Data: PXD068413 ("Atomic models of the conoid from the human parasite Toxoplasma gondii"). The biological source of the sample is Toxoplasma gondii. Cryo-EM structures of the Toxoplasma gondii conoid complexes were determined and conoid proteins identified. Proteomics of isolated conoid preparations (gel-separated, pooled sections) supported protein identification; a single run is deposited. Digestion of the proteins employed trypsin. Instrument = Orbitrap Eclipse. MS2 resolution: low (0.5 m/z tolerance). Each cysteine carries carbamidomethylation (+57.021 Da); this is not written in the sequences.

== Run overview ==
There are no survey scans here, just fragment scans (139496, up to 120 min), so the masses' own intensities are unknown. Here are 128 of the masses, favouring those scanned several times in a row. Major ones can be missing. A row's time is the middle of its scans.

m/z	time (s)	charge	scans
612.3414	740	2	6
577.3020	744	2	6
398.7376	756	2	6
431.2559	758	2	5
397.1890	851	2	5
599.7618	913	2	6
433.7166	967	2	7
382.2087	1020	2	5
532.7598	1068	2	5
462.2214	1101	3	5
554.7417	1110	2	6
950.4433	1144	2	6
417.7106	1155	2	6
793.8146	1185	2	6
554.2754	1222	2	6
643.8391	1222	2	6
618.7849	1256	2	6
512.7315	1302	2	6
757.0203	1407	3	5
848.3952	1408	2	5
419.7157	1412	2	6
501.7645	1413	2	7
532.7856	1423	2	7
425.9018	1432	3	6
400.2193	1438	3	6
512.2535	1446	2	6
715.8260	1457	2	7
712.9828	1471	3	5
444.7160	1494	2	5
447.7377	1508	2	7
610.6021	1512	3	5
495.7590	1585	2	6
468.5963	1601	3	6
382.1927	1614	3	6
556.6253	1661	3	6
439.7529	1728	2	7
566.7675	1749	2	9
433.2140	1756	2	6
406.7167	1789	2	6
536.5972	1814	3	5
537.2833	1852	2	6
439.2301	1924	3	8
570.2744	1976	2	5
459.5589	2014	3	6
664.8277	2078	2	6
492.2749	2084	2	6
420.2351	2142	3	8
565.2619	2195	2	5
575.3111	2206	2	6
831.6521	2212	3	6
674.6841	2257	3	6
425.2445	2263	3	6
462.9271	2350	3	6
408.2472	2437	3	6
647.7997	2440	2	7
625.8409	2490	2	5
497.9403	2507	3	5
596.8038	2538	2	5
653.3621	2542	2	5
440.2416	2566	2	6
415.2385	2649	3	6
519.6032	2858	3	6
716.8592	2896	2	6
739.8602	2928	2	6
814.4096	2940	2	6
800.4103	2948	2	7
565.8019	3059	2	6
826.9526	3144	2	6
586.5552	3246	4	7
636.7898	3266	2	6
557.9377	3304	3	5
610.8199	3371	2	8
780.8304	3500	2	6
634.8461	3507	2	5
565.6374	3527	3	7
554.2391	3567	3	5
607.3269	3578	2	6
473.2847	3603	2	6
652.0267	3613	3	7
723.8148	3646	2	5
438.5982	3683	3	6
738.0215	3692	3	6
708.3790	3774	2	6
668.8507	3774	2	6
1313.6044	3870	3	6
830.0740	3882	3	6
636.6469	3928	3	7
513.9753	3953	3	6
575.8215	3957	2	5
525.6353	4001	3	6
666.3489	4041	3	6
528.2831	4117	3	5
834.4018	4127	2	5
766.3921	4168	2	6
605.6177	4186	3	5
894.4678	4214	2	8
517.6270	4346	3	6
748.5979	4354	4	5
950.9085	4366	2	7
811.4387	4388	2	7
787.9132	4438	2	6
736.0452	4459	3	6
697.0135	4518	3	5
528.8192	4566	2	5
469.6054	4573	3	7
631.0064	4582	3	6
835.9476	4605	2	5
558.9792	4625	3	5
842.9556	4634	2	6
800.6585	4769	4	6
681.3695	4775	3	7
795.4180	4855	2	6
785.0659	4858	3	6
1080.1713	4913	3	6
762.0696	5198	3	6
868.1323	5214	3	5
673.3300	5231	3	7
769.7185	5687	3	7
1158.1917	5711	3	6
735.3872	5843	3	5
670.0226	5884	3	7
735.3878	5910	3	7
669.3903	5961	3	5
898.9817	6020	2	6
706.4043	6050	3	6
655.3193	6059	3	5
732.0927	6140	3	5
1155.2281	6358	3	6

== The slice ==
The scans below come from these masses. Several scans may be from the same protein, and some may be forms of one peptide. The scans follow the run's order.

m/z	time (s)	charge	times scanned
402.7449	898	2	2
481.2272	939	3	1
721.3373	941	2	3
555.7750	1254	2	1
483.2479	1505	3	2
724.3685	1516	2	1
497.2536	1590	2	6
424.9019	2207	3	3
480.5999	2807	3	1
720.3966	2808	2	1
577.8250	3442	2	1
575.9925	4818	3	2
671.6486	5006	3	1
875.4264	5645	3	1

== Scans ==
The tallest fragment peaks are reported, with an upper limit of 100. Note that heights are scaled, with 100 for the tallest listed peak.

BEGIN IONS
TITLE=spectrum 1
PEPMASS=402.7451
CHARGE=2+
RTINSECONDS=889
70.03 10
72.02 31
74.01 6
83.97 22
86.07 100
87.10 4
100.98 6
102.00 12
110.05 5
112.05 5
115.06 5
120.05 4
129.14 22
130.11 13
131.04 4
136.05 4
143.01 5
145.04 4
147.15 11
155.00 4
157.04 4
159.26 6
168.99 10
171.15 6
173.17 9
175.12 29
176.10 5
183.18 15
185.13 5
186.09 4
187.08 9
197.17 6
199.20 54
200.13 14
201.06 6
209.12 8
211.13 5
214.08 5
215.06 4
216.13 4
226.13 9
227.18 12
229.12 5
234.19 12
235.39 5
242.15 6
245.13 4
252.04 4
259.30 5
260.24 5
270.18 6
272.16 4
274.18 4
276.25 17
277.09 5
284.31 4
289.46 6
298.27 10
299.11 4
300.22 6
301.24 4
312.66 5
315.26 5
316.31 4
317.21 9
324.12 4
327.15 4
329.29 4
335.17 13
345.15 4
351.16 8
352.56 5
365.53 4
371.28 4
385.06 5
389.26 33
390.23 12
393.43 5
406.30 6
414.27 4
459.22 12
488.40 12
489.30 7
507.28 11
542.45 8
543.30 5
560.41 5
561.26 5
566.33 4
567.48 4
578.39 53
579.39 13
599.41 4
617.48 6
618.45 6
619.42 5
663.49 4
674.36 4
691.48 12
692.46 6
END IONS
Candidate: LLATATSK 99%
Source protein: Phosphoglycerate kinase (PGKII, S8FB50)
Labelled peaks: 199.20 a2, 578.39 y6, 389.26 y4-NH3, 129.14 y1-H2O, 579.39 y6 isotope, 335.17 y3, 390.23 y4-NH3 isotope, 691.48 y7, 227.18 b2, 234.19 y2, 147.15 y1, 507.28 y5, 298.27 b3, 317.21 y3-H2O, 209.12 b2-H2O, 406.30 y4, 692.46 y7 isotope, 674.36 y7-NH3

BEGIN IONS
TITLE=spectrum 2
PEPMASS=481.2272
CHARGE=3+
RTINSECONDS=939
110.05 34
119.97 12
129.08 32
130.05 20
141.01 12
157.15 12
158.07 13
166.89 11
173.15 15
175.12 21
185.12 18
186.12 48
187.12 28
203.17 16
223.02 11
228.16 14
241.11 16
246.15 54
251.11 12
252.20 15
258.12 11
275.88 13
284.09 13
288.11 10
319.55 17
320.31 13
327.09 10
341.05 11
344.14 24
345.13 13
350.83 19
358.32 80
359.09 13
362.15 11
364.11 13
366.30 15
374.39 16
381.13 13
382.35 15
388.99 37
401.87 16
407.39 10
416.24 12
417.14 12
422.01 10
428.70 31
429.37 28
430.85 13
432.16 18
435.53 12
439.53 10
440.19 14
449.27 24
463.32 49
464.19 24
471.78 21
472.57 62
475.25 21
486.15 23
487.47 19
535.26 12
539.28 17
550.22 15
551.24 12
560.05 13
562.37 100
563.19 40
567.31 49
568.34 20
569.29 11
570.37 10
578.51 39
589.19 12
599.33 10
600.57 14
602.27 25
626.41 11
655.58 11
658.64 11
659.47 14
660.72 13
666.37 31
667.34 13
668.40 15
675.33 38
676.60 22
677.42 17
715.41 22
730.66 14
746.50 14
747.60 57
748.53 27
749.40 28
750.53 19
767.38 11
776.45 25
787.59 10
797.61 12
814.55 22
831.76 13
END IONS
Candidate: GEHGDAVTISNDAR 99%
Source protein: Phosphoglycerate kinase (PGKII, S8FB50)
Labelled peaks: 562.37 y5, 246.15 y2, 567.31 b6, 563.19 y5 isotope, 675.33 y6, 388.99 y7(2+), 110.05 immonium H, 666.37 b7, 776.45 y7, 475.25 y4, 175.12 y1, 568.34 b6 isotope, 228.16 y2-H2O, 667.34 b7 isotope, 381.13 b4, 560.05 y11(2+), 157.15 y1-H2O, 767.38 b8

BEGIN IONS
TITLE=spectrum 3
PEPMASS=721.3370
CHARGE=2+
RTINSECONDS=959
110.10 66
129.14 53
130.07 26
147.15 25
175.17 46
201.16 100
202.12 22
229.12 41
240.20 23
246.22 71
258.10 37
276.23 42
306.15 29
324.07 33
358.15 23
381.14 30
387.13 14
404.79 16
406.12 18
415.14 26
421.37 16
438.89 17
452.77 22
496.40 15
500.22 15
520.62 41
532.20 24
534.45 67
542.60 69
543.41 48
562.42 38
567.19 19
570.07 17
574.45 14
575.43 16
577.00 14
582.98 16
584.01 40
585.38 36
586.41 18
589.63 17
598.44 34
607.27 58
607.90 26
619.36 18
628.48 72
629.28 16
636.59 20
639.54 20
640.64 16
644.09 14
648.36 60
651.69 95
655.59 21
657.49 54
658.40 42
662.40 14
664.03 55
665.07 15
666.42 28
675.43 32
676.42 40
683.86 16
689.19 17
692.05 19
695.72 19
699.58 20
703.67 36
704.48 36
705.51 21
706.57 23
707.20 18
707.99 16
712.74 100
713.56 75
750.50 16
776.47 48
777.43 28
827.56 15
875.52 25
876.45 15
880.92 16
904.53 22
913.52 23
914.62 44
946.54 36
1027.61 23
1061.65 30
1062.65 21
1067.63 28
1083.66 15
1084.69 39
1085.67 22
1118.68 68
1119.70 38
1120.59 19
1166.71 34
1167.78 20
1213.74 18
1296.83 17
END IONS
Same neutral mass as scan 2, at another charge and at about the same time. Shared peaks include that scan's b4, b6, b7, y1, y2, y5, y6 and y7.
Candidate: GEHGDAVTISNDAR 99%
Source protein: Phosphoglycerate kinase (PGKII, S8FB50)
Labelled peaks: 712.74 prec-H2O(2+), 628.48 y12(2+), 246.22 y2, 1118.68 y11, 110.10 immonium H, 648.36 b7-H2O, 776.47 y7, 175.17 y1, 562.42 y5, 1119.70 y11 isotope, 946.54 y9, 324.07 b3, 675.43 y6, 1061.65 y10, 381.14 b4, 306.15 b3-H2O, 666.42 b7, 777.43 y7 isotope, 875.52 y8, 1062.65 y10 isotope, 567.19 b6, 496.40 b5, 876.45 y8 isotope

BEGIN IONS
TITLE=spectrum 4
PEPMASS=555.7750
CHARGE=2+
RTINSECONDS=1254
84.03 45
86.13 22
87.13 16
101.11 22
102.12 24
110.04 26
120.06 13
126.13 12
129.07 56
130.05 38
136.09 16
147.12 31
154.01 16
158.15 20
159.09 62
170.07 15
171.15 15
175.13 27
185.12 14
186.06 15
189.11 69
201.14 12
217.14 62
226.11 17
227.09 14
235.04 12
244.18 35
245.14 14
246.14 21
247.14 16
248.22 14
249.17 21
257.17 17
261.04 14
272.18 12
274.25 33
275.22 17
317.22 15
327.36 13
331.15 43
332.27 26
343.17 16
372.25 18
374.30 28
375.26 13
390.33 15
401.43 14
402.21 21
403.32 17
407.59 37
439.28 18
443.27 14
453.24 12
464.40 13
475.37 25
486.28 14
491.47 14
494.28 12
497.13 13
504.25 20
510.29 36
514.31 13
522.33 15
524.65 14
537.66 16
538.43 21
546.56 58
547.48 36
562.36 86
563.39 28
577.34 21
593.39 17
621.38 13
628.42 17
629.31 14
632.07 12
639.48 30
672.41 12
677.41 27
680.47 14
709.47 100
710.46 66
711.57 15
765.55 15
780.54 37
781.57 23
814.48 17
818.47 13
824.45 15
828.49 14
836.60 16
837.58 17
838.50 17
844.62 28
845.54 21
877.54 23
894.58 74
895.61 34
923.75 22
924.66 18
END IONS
Candidate: SENAFSTGAVK 99%
Source protein: Phosphoglycerate kinase (PGKII, S8FB50)
Labelled peaks: 709.47 y7, 562.36 y6, 894.58 y9, 189.11 a2, 217.14 b2, 546.56 prec-H2O(2+), 129.07 y1-H2O, 331.15 b3, 780.54 y8, 895.61 y9 isotope, 147.12 y1, 563.39 y6 isotope, 374.30 y4, 475.37 y5, 781.57 y8 isotope, 877.54 y9-NH3, 246.14 y2, 402.21 b4, 317.22 y3, 120.06 immonium F

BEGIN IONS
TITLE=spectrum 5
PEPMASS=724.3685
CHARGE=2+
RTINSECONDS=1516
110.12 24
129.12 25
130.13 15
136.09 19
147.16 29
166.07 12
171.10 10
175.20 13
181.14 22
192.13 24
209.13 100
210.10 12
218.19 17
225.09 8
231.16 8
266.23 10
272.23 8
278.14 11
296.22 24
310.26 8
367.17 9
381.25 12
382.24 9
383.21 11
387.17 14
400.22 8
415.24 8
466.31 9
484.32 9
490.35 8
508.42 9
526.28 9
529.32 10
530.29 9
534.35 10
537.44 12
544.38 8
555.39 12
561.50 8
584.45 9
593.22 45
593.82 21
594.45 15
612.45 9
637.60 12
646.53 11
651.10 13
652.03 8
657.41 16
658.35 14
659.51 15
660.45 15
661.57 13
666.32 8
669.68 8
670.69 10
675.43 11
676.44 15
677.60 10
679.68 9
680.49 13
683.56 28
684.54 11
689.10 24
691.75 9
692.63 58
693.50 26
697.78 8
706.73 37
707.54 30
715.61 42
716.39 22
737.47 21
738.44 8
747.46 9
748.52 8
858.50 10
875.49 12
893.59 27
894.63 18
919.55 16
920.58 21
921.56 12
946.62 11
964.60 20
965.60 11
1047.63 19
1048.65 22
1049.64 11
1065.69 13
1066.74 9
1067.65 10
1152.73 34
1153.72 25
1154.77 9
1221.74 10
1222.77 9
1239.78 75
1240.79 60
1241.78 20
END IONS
Candidate: AHSSTAGVTQFVSR 99%
Source protein: Phosphoglycerate kinase (PGKII, S8FB50)
Labelled peaks: 209.13 b2, 1239.78 y12, 1240.79 y12 isotope, 715.61 prec-H2O(2+), 1152.73 y11, 893.59 y8, 1153.72 y11 isotope, 110.12 immonium H, 689.10 y13(2+), 296.22 b3, 181.14 a2, 1048.65 y10-NH3, 737.47 y6, 964.60 y9, 1047.63 y10-H2O, 894.63 y8 isotope, 1065.69 y10, 175.20 y1, 555.39 b6, 278.14 b3-H2O, 965.60 y9 isotope, 383.21 b4, 946.62 y9-H2O, 1049.64 y10-NH3 isotope, 1221.74 y12-H2O, 1066.74 y10 isotope, 484.32 b5, 612.45 b7, 508.42 y4, 1222.77 y12-H2O isotope, 466.31 b5-H2O, 490.35 y4-H2O, 738.44 y6 isotope, 544.38 b11(2+)

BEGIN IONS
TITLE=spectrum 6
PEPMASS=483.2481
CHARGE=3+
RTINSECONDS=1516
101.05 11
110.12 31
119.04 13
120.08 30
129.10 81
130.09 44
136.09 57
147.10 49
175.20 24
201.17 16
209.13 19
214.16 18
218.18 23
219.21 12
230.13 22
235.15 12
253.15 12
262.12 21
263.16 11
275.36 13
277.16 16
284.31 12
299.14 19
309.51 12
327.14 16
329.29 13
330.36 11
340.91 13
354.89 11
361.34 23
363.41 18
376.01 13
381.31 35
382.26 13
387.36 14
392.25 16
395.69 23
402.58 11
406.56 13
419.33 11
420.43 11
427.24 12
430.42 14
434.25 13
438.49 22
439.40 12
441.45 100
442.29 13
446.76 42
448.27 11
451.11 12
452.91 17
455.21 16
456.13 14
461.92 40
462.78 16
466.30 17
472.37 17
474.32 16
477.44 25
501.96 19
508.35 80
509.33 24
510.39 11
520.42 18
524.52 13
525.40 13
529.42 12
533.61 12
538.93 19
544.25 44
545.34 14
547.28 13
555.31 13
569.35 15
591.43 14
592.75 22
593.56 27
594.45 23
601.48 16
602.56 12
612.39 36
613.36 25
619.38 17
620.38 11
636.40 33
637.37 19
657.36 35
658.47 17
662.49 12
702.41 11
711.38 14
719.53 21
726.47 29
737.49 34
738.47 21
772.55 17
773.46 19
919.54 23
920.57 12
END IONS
Same neutral mass as scan 5, at another charge and at about the same time. The peaks in common include that scan's b2, b6, b7, b11(2+), y1, y4 and y6.
Candidate: AHSSTAGVTQFVSR 99%
Source protein: Phosphoglycerate kinase (PGKII, S8FB50)
Labelled peaks: 508.35 y4, 544.25 b11(2+), 461.92 b10-H2O(2+), 612.39 b7, 737.49 y6, 636.40 y5, 110.12 immonium H, 120.08 immonium F, 509.33 y4 isotope, 175.20 y1, 361.34 y3, 738.47 y6 isotope, 209.13 b2, 466.30 b5-H2O, 619.38 y5-NH3, 711.38 b8, 555.31 b6, 533.61 y10(2+)

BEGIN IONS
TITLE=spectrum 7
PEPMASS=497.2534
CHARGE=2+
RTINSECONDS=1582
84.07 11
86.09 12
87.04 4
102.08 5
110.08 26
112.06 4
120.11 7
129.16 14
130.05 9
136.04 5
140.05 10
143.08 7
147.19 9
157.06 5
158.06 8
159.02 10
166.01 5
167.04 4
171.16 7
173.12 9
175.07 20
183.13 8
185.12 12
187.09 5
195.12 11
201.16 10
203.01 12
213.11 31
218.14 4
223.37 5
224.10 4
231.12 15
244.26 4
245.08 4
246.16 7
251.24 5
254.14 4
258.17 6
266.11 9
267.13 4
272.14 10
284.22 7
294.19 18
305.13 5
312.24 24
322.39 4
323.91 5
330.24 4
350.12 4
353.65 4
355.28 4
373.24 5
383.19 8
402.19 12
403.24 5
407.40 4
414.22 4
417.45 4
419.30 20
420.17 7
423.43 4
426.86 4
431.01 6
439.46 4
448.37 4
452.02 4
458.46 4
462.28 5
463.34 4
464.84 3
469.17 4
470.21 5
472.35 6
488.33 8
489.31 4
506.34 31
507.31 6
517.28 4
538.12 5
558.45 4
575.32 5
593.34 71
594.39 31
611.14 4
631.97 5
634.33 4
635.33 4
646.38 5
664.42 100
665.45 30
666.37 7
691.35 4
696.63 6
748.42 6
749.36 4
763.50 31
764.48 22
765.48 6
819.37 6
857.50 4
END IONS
Candidate: ETVASSPFR 99%
Source protein: Phosphoglycerate kinase (PGKII, S8FB50)
Labelled peaks: 664.42 y6, 593.34 y5, 763.50 y7, 594.39 y5 isotope, 213.11 b2-H2O, 506.34 y4, 665.45 y6 isotope, 312.24 b3-H2O, 419.30 y3, 175.07 y1, 231.12 b2, 402.19 y3-NH3, 120.11 immonium F, 420.17 y3 isotope, 819.37 b8, 507.31 y4 isotope, 102.08 a1, 646.38 y6-H2O, 322.39 y2, 330.24 b3

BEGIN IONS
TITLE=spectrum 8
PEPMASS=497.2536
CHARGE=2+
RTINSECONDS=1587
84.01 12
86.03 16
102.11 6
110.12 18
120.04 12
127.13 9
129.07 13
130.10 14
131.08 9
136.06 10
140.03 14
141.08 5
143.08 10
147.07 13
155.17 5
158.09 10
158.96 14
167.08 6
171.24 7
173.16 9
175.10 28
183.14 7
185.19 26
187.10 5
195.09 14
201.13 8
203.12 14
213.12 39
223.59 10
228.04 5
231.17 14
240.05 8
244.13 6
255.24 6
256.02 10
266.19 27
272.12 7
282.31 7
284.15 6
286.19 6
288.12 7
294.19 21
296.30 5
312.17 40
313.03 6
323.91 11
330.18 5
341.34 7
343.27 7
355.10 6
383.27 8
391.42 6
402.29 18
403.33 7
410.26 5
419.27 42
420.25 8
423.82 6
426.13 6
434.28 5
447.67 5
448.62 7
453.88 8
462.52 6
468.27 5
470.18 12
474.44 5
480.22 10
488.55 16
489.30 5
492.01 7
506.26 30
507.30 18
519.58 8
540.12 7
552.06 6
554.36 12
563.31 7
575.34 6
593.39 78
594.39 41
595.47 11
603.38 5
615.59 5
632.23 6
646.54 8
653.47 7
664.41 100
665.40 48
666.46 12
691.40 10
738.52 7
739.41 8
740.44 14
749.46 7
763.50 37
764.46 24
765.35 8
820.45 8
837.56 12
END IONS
The same precursor as scan 7 and at about the same time. Recurring here: that scan's b2, b3, y1, y3, y4, y5, y6 and y7.
Candidate: ETVASSPFR 99%
Source protein: Phosphoglycerate kinase (PGKII, S8FB50)
Labelled peaks: 664.41 y6, 593.39 y5, 665.40 y6 isotope, 419.27 y3, 312.17 b3-H2O, 213.12 b2-H2O, 763.50 y7, 506.26 y4, 175.10 y1, 764.46 y7 isotope, 402.29 y3-NH3, 488.55 prec-H2O(2+), 231.17 b2, 203.12 a2, 120.04 immonium F, 383.27 b4-H2O, 420.25 y3 isotope, 102.11 a1, 330.18 b3

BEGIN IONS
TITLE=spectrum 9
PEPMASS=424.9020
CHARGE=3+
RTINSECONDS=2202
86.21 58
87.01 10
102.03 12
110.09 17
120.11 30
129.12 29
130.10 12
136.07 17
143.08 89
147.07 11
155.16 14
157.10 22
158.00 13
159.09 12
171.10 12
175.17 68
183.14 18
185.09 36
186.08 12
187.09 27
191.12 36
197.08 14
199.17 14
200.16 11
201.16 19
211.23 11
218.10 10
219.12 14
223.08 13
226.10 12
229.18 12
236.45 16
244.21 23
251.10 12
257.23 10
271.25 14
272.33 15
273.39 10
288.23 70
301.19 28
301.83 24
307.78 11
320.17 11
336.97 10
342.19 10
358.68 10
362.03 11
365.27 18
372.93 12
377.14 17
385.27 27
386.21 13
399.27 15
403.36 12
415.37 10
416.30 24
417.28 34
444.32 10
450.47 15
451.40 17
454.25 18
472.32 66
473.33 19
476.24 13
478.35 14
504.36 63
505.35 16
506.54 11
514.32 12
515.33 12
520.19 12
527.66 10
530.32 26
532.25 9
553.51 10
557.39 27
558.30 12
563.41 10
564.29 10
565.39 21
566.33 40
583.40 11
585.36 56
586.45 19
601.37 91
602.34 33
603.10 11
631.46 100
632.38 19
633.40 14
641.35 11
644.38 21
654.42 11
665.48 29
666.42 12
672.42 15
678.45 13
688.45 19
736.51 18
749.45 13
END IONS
Candidate: RLDSLSPSELR 99%
Source protein: Phosphoglycerate kinase (PGKII, S8FB50)
Labelled peaks: 601.37 y5, 288.23 y2, 175.17 y1, 472.32 b4, 504.36 y4, 86.21 immonium L/I, 585.36 b5, 417.28 y3, 602.34 y5 isotope, 129.12 a1, 301.19 y5(2+), 385.27 b3 or b7(2+), 157.10 y1-H2O, 473.33 b4 isotope, 688.45 y6, 586.45 b5 isotope, 454.25 b4-H2O, 505.35 y4 isotope, 672.42 b6, 399.27 y3-H2O, 271.25 y2-NH3, 336.97 b6(2+)

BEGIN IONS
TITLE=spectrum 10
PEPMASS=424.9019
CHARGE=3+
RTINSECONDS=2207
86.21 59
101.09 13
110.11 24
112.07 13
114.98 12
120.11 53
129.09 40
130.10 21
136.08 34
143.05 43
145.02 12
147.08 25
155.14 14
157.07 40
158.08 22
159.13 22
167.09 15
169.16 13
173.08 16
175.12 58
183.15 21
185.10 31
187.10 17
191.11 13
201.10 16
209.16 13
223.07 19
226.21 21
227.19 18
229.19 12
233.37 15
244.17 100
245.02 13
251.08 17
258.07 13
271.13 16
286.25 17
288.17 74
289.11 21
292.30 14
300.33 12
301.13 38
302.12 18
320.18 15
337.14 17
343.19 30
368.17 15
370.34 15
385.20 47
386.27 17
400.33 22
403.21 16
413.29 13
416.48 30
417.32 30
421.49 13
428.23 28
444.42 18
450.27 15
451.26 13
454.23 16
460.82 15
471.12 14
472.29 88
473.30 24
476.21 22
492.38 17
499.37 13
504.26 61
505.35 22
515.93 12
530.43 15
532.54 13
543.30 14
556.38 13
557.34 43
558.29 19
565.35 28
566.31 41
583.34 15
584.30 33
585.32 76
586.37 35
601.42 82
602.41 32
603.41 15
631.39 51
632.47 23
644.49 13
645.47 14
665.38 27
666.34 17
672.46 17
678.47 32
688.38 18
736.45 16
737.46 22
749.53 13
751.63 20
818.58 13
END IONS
Same precursor as scan 9 and at about the same time. Shared peaks include scan 9's b5, b6, y1, y2, y4, y5, y5(2+) and y6.
Candidate: RLDSLSPSELR 99%
Source protein: Phosphoglycerate kinase (PGKII, S8FB50)
Labelled peaks: 472.29 b4, 601.42 y5, 585.32 b5, 288.17 y2, 504.26 y4, 86.21 immonium L/I, 175.12 y1, 385.20 b3 or b7(2+), 129.09 a1, 157.07 y1-H2O, 301.13 y5(2+), 586.37 b5 isotope, 602.41 y5 isotope, 473.30 b4 isotope, 505.35 y4 isotope, 688.38 y6, 672.46 b6, 454.23 b4-H2O, 271.13 y2-NH3, 368.17 b3-NH3

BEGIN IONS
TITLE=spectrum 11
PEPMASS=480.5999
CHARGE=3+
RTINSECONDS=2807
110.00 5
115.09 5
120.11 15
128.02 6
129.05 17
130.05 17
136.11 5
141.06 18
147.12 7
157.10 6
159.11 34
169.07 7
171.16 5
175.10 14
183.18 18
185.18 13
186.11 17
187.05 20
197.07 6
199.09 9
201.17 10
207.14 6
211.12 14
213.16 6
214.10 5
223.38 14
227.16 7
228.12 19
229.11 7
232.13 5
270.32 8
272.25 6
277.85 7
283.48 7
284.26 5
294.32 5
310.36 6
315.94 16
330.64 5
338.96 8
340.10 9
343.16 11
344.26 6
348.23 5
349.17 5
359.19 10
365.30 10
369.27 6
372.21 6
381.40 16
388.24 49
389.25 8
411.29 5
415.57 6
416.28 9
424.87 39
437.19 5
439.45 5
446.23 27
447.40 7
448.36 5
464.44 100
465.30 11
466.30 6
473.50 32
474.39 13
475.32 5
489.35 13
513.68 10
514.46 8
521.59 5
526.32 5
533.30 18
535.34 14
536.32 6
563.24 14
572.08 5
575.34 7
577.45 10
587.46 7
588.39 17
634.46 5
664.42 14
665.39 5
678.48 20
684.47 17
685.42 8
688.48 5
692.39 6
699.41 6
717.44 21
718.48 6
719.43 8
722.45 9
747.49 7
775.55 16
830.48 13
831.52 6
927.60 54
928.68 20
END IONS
Candidate: ADLNVPLEVGKER 99%
Source protein: Phosphoglycerate kinase (PGKII, S8FB50)
Labelled peaks: 464.44 y8(2+), 927.60 y8, 159.11 a2, 717.44 y6, 187.05 b2, 928.68 y8 isotope, 588.39 y5, 175.10 y1, 830.48 y7, 489.35 y4, 343.16 y9(3+), 359.19 y6(2+), 169.07 b2-H2O, 831.52 y7 isotope, 718.48 y6 isotope, 272.25 a3

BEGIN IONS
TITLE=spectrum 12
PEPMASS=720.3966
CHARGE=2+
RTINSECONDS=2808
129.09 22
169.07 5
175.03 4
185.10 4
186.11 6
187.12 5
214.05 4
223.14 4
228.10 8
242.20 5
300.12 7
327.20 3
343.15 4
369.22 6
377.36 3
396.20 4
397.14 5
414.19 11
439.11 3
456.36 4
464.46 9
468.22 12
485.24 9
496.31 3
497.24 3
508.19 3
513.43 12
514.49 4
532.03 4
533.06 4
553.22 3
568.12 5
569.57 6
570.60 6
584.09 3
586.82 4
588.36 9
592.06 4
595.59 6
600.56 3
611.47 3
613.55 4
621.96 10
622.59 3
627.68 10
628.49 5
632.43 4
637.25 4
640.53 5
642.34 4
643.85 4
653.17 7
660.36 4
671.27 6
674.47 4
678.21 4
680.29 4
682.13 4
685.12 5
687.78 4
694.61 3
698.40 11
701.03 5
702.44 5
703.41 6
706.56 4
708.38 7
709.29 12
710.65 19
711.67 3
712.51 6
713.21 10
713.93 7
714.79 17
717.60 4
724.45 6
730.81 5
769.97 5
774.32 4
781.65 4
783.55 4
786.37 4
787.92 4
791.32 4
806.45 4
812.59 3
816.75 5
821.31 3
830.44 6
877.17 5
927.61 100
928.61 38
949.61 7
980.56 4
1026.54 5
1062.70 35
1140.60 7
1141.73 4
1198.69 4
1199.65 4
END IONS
Same neutral mass as scan 11, at another charge and at about the same time. Shared peaks include that scan's y1, y5, y7, y8 and y8(2+).
Candidate: ADLNVPLEVGKER 99%
Source protein: Phosphoglycerate kinase (PGKII, S8FB50)
Labelled peaks: 927.61 y8, 928.61 y8 isotope, 513.43 b5, 414.19 b4, 627.68 y11(2+), 464.46 y8(2+), 588.36 y5, 485.24 a5, 1140.60 y10, 300.12 b3, 830.44 y7, 397.14 b4-NH3, 1026.54 y9, 169.07 b2-H2O, 175.03 y1, 1141.73 y10 isotope, 514.49 b5 isotope, 980.56 a10, 396.20 b4-H2O, 496.31 b5-NH3

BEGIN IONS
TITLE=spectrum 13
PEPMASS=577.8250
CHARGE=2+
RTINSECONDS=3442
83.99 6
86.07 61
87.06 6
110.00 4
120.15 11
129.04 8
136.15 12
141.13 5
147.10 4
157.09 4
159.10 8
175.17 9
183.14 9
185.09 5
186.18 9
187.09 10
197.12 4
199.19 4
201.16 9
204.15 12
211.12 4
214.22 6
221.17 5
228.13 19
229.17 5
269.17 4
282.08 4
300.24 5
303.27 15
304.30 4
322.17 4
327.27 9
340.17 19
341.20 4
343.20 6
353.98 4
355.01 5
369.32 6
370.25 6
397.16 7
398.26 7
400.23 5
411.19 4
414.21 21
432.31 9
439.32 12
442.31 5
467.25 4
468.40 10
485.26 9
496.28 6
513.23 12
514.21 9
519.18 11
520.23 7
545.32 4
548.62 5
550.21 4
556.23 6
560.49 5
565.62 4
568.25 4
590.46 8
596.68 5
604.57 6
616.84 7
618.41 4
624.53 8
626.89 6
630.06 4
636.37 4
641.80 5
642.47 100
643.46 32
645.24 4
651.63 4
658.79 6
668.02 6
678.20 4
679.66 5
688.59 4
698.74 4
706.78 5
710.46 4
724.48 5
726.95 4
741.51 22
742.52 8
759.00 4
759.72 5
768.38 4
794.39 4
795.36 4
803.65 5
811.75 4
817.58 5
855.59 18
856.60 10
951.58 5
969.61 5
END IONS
Relative to scan 11, the neutral mass is about 285.14 Da lighter. The peaks in common include that scan's b2. Moved by the same mass: that scan's y4 to 204.15 (y2 here), y5 to 303.27 (y3 here), y6 to 432.31 (y4 here), y7 to 545.32 (y5 here), y8 to 642.47 (y6 here).
Candidate: ADLNVPLEVGK 99%
Source protein: Phosphoglycerate kinase (PGKII, S8FB50)
Labelled peaks: 642.47 y6, 86.07 immonium L/I, 643.46 y6 isotope, 741.51 y7, 414.21 b4, 855.59 y8, 303.27 y3, 204.15 y2, 513.23 b5, 187.09 b2, 856.60 y8 isotope, 186.18 y2-H2O, 432.31 y4, 159.10 a2, 742.52 y7 isotope, 397.16 b4-NH3, 496.28 b5-NH3, 300.24 b3, 724.48 y7-NH3, 147.10 y1, 545.32 y5

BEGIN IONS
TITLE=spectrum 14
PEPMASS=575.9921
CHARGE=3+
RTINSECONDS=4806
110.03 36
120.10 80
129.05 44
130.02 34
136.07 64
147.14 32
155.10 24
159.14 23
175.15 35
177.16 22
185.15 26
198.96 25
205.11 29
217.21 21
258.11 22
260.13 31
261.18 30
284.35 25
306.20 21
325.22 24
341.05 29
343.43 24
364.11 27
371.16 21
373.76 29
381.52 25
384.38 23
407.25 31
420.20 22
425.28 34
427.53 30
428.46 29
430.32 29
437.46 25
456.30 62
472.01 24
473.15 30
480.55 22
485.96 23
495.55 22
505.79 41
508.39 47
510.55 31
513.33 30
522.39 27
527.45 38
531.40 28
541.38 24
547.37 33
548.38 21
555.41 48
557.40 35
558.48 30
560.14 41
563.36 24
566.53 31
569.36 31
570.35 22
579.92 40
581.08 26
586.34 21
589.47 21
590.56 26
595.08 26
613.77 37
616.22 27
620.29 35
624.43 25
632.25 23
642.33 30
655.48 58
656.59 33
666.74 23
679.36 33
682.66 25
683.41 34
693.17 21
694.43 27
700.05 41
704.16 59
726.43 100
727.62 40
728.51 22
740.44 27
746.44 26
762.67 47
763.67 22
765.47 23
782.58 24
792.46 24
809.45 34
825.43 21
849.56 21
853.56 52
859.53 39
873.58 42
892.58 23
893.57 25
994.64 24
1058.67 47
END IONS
Candidate: VDKLVIGGAM(ox)AFTFLK 99%
Source protein: Phosphoglycerate kinase (PGKII, S8FB50)
Labelled peaks: 726.43 y6, 120.10 immonium F, 456.30 b4, 655.48 y5, 853.56 b9, 555.41 b5, 508.39 y4, 1058.67 y10, 873.58 y7, 727.62 y6 isotope, 656.59 y5 isotope, 147.14 y1, 260.13 y2, 407.25 y3, 427.53 b9(2+), 473.15 y8(2+), 437.46 y7(2+), 325.22 b3-H2O, 782.58 b8, 586.34 y11(2+)

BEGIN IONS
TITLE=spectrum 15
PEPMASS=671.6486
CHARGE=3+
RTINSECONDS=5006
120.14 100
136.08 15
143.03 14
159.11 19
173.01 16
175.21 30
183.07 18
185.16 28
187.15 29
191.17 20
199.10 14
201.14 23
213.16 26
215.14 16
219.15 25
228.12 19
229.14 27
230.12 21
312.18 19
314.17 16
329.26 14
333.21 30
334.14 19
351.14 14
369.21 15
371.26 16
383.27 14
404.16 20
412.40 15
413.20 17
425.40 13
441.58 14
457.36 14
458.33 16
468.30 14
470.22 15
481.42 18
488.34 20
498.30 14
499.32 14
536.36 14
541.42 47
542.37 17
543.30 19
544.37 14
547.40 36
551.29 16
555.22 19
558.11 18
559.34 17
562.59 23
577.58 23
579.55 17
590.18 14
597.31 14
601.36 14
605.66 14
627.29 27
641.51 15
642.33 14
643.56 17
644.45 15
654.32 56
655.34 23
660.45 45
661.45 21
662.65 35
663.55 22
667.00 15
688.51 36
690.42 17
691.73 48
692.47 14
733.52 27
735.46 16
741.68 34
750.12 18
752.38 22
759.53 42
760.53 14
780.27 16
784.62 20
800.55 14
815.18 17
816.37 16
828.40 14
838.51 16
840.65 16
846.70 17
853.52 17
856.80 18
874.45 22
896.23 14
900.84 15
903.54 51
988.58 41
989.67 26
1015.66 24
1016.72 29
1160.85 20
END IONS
Candidate: FANLADM(ox)FVNDAFGTAHR 99%
Source protein: Phosphoglycerate kinase (PGKII, S8FB50)
Labelled peaks: 120.14 immonium F, 654.32 b12-H2O(2+), 691.73 y12(2+), 541.42 y5, 759.53 y7, 988.58 y9, 688.51 y6, 333.21 b3, 175.21 y1, 989.67 y9 isotope, 219.15 b2, 874.45 y8, 784.62 y14(2+), 542.37 y5 isotope, 383.27 y3, 760.53 y7 isotope, 499.32 b5-H2O

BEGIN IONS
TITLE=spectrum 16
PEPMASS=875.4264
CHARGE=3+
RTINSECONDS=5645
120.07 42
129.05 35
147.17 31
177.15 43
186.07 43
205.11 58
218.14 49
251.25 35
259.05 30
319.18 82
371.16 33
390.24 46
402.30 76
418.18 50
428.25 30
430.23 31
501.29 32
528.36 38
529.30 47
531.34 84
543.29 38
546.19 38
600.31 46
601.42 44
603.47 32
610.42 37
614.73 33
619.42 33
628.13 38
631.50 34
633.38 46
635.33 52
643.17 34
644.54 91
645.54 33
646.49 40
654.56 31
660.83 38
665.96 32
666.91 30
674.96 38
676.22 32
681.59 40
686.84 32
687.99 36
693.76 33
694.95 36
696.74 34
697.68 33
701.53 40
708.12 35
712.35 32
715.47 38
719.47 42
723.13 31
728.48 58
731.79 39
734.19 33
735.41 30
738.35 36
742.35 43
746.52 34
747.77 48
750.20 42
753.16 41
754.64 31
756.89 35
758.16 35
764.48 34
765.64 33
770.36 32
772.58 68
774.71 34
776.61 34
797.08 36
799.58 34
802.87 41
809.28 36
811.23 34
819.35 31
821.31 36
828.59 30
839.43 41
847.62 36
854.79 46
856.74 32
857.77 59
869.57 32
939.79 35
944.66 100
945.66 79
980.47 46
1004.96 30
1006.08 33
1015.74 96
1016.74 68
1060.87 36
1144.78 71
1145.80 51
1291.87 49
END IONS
Candidate: GFNVGASIVEDDQM(ox)EAATQLEALAK with an M+1 precursor 99%
Source protein: Phosphoglycerate kinase (PGKII, S8FB50)
Labelled peaks: 944.66 y9, 1015.74 y10, 644.54 y6, 531.34 y5, 319.18 b3, 402.30 y4, 1144.78 y11, 1016.74 y10 isotope, 772.58 y7, 205.11 b2, 1145.80 y11 isotope, 418.18 b4, 218.14 y2, 1291.87 y12, 633.38 b7, 177.15 a2, 120.07 immonium F, 646.49 y12(2+), 546.19 b6, 939.79 y17(2+), 746.52 b8, 645.54 y6 isotope, 147.17 y1, 828.59 b9-NH3

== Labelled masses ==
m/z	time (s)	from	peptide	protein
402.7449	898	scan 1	LLATATSK	PGKII
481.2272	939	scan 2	GEHGDAVTISNDAR	PGKII
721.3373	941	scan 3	GEHGDAVTISNDAR	PGKII
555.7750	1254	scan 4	SENAFSTGAVK	PGKII
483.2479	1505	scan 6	AHSSTAGVTQFVSR	PGKII
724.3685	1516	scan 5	AHSSTAGVTQFVSR	PGKII
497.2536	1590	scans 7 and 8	ETVASSPFR	PGKII
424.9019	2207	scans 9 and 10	RLDSLSPSELR	PGKII
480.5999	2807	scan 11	ADLNVPLEVGKER	PGKII
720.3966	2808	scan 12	ADLNVPLEVGKER	PGKII
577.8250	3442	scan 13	ADLNVPLEVGK	PGKII
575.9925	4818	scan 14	VDKLVIGGAM(ox)AFTFLK	PGKII
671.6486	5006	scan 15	FANLADM(ox)FVNDAFGTAHR	PGKII
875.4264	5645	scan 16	GFNVGASIVEDDQM(ox)EAATQLEALAK with an M+1 precursor	PGKII

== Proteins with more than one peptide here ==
- Scans 1, 2, 3, 4, 5, 6, 7, 8, 9, 10, 11, 12, 13, 14, 15 and 16: 11 peptides of Phosphoglycerate kinase (PGKII, S8FB50). These scans cover residues 138-157, 168-175, 182-192, 200-226, 326-357, 405-420 and 423-447 of its 593 residues.